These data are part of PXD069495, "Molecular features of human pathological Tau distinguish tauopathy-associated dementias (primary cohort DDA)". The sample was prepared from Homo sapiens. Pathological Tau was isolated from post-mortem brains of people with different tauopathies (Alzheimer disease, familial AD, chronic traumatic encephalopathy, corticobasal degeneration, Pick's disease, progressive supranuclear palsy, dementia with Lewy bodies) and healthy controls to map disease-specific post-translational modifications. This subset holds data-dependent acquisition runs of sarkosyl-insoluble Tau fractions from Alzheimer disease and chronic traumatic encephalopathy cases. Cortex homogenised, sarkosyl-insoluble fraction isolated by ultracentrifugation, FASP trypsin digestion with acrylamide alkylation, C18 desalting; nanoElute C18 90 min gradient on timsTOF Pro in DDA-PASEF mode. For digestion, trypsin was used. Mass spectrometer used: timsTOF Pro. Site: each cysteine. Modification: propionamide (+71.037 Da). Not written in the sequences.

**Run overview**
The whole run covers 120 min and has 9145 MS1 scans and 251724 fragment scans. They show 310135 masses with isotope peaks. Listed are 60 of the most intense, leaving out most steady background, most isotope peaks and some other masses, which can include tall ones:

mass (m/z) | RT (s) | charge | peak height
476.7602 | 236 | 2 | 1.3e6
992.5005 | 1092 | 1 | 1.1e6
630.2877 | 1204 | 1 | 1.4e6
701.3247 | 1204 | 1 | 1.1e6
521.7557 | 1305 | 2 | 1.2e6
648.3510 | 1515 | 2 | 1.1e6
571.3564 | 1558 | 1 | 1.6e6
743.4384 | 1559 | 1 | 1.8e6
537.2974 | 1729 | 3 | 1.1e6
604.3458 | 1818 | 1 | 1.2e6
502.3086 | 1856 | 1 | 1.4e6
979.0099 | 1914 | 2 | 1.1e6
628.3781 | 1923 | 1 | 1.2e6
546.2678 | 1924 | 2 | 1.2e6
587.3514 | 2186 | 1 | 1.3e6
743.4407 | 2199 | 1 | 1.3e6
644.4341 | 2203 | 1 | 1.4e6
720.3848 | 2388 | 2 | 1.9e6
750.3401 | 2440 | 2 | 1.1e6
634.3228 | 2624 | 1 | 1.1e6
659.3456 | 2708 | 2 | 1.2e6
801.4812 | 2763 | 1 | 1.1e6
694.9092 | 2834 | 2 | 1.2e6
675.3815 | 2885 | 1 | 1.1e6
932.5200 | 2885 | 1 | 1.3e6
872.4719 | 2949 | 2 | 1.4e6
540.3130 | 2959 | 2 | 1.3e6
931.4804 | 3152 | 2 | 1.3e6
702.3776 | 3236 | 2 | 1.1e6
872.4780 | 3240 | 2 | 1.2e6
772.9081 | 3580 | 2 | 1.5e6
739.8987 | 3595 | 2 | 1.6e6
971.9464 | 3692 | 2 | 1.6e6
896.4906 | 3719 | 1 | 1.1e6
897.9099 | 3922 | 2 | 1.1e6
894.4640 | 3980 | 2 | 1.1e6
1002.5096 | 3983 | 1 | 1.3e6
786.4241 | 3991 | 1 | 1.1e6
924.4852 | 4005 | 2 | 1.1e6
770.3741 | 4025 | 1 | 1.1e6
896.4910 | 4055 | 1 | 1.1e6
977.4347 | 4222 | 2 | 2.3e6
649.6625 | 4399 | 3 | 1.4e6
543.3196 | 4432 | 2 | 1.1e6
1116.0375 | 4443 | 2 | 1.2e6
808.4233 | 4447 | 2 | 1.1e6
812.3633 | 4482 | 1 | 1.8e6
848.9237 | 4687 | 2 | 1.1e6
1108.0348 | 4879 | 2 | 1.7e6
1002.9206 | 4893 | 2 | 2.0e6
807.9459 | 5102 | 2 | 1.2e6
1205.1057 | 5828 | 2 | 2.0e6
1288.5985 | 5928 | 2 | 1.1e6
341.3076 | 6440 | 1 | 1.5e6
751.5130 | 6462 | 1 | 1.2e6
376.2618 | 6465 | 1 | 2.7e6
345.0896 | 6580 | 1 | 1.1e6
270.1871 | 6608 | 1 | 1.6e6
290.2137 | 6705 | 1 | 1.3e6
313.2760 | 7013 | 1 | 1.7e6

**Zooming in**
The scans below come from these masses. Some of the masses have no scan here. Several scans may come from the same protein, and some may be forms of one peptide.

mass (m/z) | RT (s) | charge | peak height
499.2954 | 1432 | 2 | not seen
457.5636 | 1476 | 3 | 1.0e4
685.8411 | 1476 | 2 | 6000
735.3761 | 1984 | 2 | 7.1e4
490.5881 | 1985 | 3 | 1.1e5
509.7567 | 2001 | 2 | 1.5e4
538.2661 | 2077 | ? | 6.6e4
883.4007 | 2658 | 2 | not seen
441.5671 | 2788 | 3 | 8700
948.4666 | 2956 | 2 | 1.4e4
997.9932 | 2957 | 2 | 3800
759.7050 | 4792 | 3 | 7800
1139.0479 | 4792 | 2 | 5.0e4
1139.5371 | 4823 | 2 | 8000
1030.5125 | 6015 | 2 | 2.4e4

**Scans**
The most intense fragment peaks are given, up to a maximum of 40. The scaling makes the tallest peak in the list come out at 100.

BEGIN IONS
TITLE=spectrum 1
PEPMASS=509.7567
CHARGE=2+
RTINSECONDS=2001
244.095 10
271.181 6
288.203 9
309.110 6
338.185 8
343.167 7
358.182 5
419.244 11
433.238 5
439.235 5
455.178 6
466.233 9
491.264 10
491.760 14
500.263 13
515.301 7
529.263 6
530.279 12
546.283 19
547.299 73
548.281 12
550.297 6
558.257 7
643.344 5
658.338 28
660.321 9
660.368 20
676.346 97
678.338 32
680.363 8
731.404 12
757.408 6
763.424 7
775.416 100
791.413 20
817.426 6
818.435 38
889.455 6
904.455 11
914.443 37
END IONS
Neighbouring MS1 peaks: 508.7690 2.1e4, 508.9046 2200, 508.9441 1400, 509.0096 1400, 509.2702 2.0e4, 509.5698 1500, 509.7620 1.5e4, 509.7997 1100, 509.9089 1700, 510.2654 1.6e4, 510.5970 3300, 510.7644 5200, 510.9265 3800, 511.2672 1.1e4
Annotated peaks: 288.203 -> y2 +IR; 419.244 -> y3 +M; 547.299 -> y4 +Q; 676.346 -> y5 +E; 775.416 -> y6 +V; 904.455 -> y7 +E; 244.095 -> b2 +NE; 343.167 -> b3 +V; 271.181 -> y2-NH3; 530.279 -> y4-NH3; 658.338 -> y5-H2O; 757.408 -> y6-H2O; 455.178 -> b4-NH3
Best hit: NEVEQMIR (prob. 0.99)
Protein: Cytoplasmic dynein 1 heavy chain 1 (DYNC1H1, Q14204)

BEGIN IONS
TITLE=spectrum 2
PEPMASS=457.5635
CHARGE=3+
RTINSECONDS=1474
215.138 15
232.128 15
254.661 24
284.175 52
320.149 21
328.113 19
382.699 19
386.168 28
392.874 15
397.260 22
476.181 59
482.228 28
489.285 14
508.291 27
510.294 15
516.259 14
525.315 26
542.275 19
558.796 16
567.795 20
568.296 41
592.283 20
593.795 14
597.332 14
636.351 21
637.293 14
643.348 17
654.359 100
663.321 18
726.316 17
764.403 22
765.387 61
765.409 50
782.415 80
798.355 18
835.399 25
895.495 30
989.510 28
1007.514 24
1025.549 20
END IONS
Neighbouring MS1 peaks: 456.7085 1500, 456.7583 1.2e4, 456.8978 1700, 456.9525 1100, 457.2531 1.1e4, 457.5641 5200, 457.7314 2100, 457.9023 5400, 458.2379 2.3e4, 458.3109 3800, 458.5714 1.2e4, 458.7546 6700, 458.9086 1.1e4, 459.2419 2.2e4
Annotated peaks: 284.175 -> y2 +HK; 397.260 -> y3 +L; 525.315 -> y4 +Q; 654.359 -> y5 +E; 782.415 -> y6 +Q; 895.495 -> y7 +I; 476.181 -> b4; 508.291 -> y4-NH3; 636.351 -> y5-H2O; 764.403 -> y6-H2O; 765.387 -> y6-NH3; 1007.514 -> y8-NH3; 567.795 -> y9-H2O++; 568.296 -> y9-NH3++; 386.168 -> internal QEQ
Best hit: MSQEIQEQLHK (prob. 0.99)
Protein: Cytoplasmic dynein 1 heavy chain 1 (DYNC1H1, Q14204)

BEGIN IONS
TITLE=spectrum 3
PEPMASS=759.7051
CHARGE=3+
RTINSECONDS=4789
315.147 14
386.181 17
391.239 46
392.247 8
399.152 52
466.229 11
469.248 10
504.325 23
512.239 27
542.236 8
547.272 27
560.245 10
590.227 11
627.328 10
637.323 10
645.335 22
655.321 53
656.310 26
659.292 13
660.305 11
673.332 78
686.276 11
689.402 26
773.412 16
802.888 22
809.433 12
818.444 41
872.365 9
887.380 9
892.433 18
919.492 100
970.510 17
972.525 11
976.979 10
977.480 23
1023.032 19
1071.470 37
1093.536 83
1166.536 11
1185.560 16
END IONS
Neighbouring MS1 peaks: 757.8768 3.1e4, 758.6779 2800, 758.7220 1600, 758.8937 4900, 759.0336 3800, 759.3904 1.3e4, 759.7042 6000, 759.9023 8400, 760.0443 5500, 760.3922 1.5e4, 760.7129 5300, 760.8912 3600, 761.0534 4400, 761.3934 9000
Annotated peaks: 391.239 -> y3 +MLK; 504.325 -> y4 +I; 689.402 -> y6 +NA; 818.444 -> y7 +E; 919.492 -> y8 +T; 1093.536 -> y9 +C; 547.272 -> y9++; 802.888 -> y14++; 315.147 -> b2 +WQ; 386.181 -> b3 +A; 560.245 -> b5 +SS; 673.332 -> b6 +L; 1071.470 -> b10; 542.236 -> b5-H2O; 655.321 -> b6-H2O; 656.310 -> b6-NH3; 1166.536 -> b11-H2O; 645.335 -> a6; 399.152 -> internal PADD; 512.239 -> internal PADDL
Best hit: WQASSLPADDLCTENAIMLK (prob. 0.99)
Protein: Cytoplasmic dynein 1 heavy chain 1 (DYNC1H1, Q14204)

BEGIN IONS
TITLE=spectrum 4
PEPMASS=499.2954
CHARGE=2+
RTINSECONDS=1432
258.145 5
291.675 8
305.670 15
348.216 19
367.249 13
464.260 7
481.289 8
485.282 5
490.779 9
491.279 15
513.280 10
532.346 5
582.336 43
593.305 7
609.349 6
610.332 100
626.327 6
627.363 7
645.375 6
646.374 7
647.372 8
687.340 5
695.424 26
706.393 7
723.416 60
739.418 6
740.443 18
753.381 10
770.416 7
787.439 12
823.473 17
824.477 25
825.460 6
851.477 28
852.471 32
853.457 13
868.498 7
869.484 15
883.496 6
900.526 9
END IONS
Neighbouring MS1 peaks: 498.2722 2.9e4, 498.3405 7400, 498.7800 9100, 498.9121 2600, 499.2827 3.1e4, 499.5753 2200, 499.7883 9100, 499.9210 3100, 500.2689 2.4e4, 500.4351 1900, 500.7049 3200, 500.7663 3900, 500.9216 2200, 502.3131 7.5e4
Annotated peaks: 787.439 -> y6; 900.526 -> y7 +L; 367.249 -> b3 +PLR; 481.289 -> b4 +N; 610.332 -> b5 +E; 305.670 -> b5++; 723.416 -> b6 +L; 851.477 -> b7 +Q; 258.145 -> y2-NH3; 770.416 -> y6-NH3; 883.496 -> y7-NH3; 464.260 -> b4-NH3; 593.305 -> b5-NH3; 706.393 -> b6-NH3; 582.336 -> a5; 695.424 -> a6; 490.779 -> precursor-NH3++; 513.280 -> internal LRNE
Best hit: PLRNELQK (prob. 0.99)
Protein: Cytoplasmic dynein 1 heavy chain 1 (DYNC1H1, Q14204)

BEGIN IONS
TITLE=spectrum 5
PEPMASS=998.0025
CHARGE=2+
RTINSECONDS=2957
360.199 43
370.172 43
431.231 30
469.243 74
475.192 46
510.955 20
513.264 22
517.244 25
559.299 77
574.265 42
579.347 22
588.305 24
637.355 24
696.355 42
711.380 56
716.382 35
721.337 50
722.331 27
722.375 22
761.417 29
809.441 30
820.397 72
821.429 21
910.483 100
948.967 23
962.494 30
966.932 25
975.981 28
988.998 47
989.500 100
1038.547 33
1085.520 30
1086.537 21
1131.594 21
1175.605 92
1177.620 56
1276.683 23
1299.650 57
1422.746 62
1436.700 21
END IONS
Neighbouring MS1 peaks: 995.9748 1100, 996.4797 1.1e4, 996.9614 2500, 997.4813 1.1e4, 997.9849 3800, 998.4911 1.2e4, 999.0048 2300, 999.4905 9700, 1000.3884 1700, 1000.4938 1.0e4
Annotated peaks: 360.199 -> y3 +NAR; 431.231 -> y4 +A; 559.299 -> y5 +Q; 696.355 -> y6 +H; 809.441 -> y7 +L; 910.483 -> y8 +T; 1038.547 -> y9 +Q; 1175.605 -> y10 +H; 588.305 -> y10++; 711.380 -> y12++ +FV; 475.192 -> b4; 574.265 -> b5 +V; 721.337 -> b6 +F; 820.397 -> b7 +V; 1085.520 -> b9 +HQ; 1299.650 -> b11 +TL; 1436.700 -> b12 +H; 988.998 -> precursor-H2O++; 989.500 -> precursor-NH3++
Best hit: VNSCVFVHQTLHQANAR (prob. 0.99)
Protein: Cytoplasmic dynein 1 heavy chain 1 (DYNC1H1, Q14204)

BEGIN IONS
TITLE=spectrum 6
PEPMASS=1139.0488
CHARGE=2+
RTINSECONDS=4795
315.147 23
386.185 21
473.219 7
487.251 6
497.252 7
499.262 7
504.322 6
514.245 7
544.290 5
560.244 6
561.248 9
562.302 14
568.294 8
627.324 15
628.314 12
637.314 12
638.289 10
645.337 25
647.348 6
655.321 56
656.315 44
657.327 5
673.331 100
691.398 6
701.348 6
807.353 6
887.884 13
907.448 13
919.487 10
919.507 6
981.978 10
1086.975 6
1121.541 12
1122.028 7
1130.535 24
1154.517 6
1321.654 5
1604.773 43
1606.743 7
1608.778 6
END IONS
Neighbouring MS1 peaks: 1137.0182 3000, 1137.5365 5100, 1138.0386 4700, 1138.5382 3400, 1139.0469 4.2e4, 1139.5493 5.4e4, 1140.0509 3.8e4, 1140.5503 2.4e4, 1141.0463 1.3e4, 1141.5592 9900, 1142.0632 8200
The same neutral mass as scan 3, in a different charge state and at about the same time. Shared peaks include that scan's b2, b3, b5, b6, y4 and y8.
Annotated peaks: 504.322 -> y4; 919.487 -> y8; 1321.654 -> y11 +DLC; 1604.773 -> y14 +PAD; 981.978 -> y18++; 315.147 -> b2 +WQ; 386.185 -> b3 +A; 473.219 -> b4 +S; 560.244 -> b5 +S; 673.331 -> b6 +L; 655.321 -> b6-H2O; 656.315 -> b6-NH3; 645.337 -> a6; 1130.535 -> precursor-NH3++
Best hit: WQASSLPADDLCTENAIMLK (prob. 0.90)
Protein: Cytoplasmic dynein 1 heavy chain 1 (DYNC1H1, Q14204)

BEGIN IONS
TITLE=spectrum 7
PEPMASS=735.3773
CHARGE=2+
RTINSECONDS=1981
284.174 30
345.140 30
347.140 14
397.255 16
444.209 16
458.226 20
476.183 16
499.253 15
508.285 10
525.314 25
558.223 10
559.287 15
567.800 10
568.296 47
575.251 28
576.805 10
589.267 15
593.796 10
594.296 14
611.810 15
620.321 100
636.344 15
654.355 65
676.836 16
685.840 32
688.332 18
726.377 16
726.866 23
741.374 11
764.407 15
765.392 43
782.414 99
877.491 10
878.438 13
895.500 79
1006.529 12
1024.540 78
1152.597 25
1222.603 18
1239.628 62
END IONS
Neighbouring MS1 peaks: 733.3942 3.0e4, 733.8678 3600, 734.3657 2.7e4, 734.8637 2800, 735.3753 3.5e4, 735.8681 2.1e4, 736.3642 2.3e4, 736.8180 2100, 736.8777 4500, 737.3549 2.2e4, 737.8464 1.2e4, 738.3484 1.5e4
Against scan 2, this peptide measures about 99.07 Da heavier. The peaks in common include scan 2's y2, y3, y4, y5, y6 and y7. Shifted by that mass: that scan's b4 to 575.251 (b5 here).
Annotated peaks: 284.174 -> y2 +HK; 397.255 -> y3 +L; 525.314 -> y4 +Q; 654.355 -> y5 +E; 782.414 -> y6 +Q; 895.500 -> y7 +I; 1024.540 -> y8 +E; 1152.597 -> y9 +Q; 576.805 -> y9++; 1239.628 -> y10 +S; 620.321 -> y10++; 685.840 -> y11++ +M; 575.251 -> b5; 688.332 -> b6 +I; 508.285 -> y4-NH3; 636.344 -> y5-H2O; 764.407 -> y6-H2O; 765.392 -> y6-NH3; 877.491 -> y7-H2O; 1006.529 -> y8-H2O; 567.800 -> y9-H2O++; 568.296 -> y9-NH3++; 1222.603 -> y10-NH3; 611.810 -> y10-NH3++; 676.836 -> y11-H2O++; 558.223 -> b5-NH3; 726.866 -> precursor-NH3++; 345.140 -> internal SQE; 347.140 -> internal MSQ; 458.226 -> internal SQEI; 476.183 -> internal MSQE; 499.253 -> internal QEIQ
Best hit: VMSQEIQEQLHK (prob. 0.99)
Protein: Cytoplasmic dynein 1 heavy chain 1 (DYNC1H1, Q14204)

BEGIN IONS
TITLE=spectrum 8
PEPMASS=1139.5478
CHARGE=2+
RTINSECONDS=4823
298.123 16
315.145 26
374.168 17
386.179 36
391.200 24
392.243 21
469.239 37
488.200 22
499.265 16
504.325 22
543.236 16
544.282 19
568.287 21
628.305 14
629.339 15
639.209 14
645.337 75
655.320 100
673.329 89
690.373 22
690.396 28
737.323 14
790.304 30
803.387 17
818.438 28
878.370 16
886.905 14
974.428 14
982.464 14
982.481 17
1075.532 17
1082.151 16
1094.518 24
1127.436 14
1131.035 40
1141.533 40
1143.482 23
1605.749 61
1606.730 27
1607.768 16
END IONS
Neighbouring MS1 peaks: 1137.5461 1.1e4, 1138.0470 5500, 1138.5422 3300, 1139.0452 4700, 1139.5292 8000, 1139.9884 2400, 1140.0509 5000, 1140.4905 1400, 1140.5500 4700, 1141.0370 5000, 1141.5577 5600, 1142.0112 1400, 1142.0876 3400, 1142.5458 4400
Compared with scan 3, the neutral mass is about 0.99 Da heavier. Recurring here: scan 3's b2, b3, b6 and y4. Moved by the same mass, divided by the ion's charge: scan 3's y6 to 690.396, y9 to 1094.518, y14++ to 803.387.
Annotated peaks: 504.325 -> y4; 690.396 -> y6 +N[Deamidated]A; 1094.518 -> y9 +CTE; 1605.749 -> y14; 803.387 -> y14++; 982.464 -> y18++; 315.145 -> b2 +WQ; 386.179 -> b3 +A; 673.329 -> b6 +SSL; 298.123 -> b2-NH3; 655.320 -> b6-H2O; 645.337 -> a6; 1131.035 -> precursor-NH3++; 374.168 -> internal QASS
Best hit: WQASSLPADDLCTEN[Deamidated]AIMLK (prob. 0.70)
Protein: Cytoplasmic dynein 1 heavy chain 1 (DYNC1H1, Q14204), if the peptide is right

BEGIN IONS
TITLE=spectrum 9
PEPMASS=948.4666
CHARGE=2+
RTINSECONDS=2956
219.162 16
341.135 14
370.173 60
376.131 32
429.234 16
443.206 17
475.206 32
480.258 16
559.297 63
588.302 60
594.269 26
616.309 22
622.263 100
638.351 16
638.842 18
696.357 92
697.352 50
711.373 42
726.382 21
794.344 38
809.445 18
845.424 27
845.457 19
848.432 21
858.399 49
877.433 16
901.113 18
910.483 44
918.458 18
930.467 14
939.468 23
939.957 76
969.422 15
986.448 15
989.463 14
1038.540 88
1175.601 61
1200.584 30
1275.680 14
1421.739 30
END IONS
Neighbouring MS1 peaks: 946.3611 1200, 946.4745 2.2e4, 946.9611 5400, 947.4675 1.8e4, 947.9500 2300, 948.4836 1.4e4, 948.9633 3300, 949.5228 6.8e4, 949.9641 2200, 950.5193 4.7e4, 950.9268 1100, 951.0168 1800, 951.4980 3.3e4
Relative to scan 5, this peptide measures about 99.07 Da lighter. The peaks in common include that scan's y5, y6, y7, y8, y9, y10, y10++ and y12++. Shifted by that mass: scan 5's b6 to 622.263 (b5 here), b9 to 986.448 (b8 here), b11 to 1200.584 (b10 here).
Annotated peaks: 559.297 -> y5; 696.357 -> y6 +H; 809.445 -> y7 +L; 910.483 -> y8 +T; 1038.540 -> y9 +Q; 1175.601 -> y10 +H; 588.302 -> y10++; 1421.739 -> y12 +FV; 711.373 -> y12++; 376.131 -> b3 +NSC; 475.206 -> b4 +V; 622.263 -> b5 +F; 858.399 -> b7 +VH; 986.448 -> b8 +Q; 1200.584 -> b10 +TL; 969.422 -> b8-NH3; 594.269 -> a5; 939.468 -> precursor-H2O++; 939.957 -> precursor-NH3++; 480.258 -> internal HQTL
Best hit: NSCVFVHQTLHQANAR (prob. 0.99)
Protein: Cytoplasmic dynein 1 heavy chain 1 (DYNC1H1, Q14204)

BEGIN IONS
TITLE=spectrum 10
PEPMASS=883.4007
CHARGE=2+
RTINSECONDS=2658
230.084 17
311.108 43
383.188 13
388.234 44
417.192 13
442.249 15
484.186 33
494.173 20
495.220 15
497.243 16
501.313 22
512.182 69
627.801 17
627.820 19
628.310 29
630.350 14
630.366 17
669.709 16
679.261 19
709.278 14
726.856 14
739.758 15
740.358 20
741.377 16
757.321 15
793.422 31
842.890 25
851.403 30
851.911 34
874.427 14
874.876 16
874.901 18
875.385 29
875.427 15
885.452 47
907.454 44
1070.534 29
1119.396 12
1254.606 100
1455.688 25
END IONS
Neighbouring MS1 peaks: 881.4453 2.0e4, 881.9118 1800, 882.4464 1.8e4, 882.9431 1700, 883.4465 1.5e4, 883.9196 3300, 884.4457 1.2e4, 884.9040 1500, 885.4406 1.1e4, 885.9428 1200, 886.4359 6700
Annotated peaks: 388.234 -> y3 +VNR; 501.313 -> y4 +I; 630.350 -> y5 +E; 793.422 -> y6 +Y; 907.454 -> y7 +N; 1070.534 -> y8 +Y; 1254.606 -> y10 +PS; 627.801 -> y10++; 1455.688 -> y12 +SN; 311.108 -> b2 +YM[Oxidation]; 512.182 -> b4 +SN; 494.173 -> b4-H2O; 1119.396 -> b9-NH3; 484.186 -> a4; 851.403 -> precursor-CH4SO++; 874.876 -> precursor-NH3++; 851.911 -> precursor-CH4SO++ M+1; 875.385 -> precursor-NH3++ M+1
Best hit: YM[Oxidation]SNPSYNYEIVNR (prob. 0.99)
Protein: Cytoplasmic dynein 1 heavy chain 1 (DYNC1H1, Q14204)

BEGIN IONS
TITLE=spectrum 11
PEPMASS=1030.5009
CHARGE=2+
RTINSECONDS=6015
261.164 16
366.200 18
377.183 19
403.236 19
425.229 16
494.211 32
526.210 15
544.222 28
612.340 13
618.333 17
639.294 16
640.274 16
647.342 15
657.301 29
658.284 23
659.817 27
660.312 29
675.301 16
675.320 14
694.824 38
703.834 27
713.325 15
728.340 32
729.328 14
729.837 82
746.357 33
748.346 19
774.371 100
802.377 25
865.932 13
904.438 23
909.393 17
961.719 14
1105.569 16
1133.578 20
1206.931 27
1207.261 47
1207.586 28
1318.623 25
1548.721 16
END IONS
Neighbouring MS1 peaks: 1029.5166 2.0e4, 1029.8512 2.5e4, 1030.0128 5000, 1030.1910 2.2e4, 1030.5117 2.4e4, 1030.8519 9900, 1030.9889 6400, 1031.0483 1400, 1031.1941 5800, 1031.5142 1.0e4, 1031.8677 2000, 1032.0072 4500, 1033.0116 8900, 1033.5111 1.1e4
Annotated peaks: 366.200 -> y3 +IAY; 675.320 -> b6; 746.357 -> b7 +A; 1318.623 -> b12; 544.222 -> b5-H2O; 657.301 -> b6-H2O; 658.284 -> b6-NH3; 728.340 -> b7-H2O; 729.328 -> b7-NH3; 377.183 -> internal SAAF; 403.236 -> internal AAFI
Best hit: NQMSTIAGDCLLSAAFIAY (prob. 0.60)
Protein: Cytoplasmic dynein 1 heavy chain 1 (DYNC1H1, Q14204), if the peptide is right

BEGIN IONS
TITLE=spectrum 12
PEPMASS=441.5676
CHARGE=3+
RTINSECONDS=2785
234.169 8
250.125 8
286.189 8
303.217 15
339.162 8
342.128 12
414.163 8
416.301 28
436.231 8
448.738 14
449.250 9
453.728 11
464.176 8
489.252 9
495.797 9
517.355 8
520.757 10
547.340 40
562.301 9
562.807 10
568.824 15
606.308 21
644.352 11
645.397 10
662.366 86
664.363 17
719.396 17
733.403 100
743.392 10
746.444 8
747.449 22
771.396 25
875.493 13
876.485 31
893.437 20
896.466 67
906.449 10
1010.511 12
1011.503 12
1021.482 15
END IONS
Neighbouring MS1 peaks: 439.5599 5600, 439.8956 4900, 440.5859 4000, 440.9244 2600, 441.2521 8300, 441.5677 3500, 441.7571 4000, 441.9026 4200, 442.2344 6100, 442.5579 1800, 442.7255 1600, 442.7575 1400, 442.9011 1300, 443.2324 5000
Annotated peaks: 303.217 -> y2 +KR; 416.301 -> y3 +L; 547.340 -> y4 +M; 662.366 -> y5 +D; 733.403 -> y6 +A; 896.466 -> y7 +Y; 448.738 -> y7++; 1010.511 -> y8 +N; 562.301 -> y9++ +L; 286.189 -> y2-NH3; 644.352 -> y5-H2O; 464.176 -> internal NYAD; 562.807 -> y9++ M+1
Best hit: AQLNYADMLKR (prob. 0.99)
Protein: Cytoplasmic dynein 1 heavy chain 1 (DYNC1H1, Q14204)

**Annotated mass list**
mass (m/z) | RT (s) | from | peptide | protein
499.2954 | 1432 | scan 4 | PLRNELQK | DYNC1H1
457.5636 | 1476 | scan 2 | MSQEIQEQLHK | DYNC1H1
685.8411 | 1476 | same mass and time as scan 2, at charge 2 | MSQEIQEQLHK | DYNC1H1
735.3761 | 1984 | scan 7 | VMSQEIQEQLHK | DYNC1H1
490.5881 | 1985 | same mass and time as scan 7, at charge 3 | VMSQEIQEQLHK | DYNC1H1
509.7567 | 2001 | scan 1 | NEVEQMIR | DYNC1H1
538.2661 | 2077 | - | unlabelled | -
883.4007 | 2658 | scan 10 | YM[Oxidation]SNPSYNYEIVNR | DYNC1H1
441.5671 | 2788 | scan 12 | AQLNYADMLKR | DYNC1H1
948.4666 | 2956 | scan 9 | NSCVFVHQTLHQANAR | DYNC1H1
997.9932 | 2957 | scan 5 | VNSCVFVHQTLHQANAR | DYNC1H1
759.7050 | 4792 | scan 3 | WQASSLPADDLCTENAIMLK | DYNC1H1
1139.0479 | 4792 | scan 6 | WQASSLPADDLCTENAIMLK | DYNC1H1
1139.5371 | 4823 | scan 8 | WQASSLPADDLCTEN[Deamidated]AIMLK (uncertain) | DYNC1H1, if the peptide is right
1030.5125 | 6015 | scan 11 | NQMSTIAGDCLLSAAFIAY (uncertain) | DYNC1H1, if the peptide is right

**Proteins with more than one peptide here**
- Scans 1, 2, 3, 4, 5, 6, 7, 9, 10 and 12: 9 peptides of Cytoplasmic dynein 1 heavy chain 1 (DYNC1H1, Q14204). These scans cover residues 3144-3160, 3255-3266, 3371-3384, 3398-3408, 3411-3418, 3431-3438 and 3562-3581 of its 4646 residues. Scans 8 and 11 may belong here too.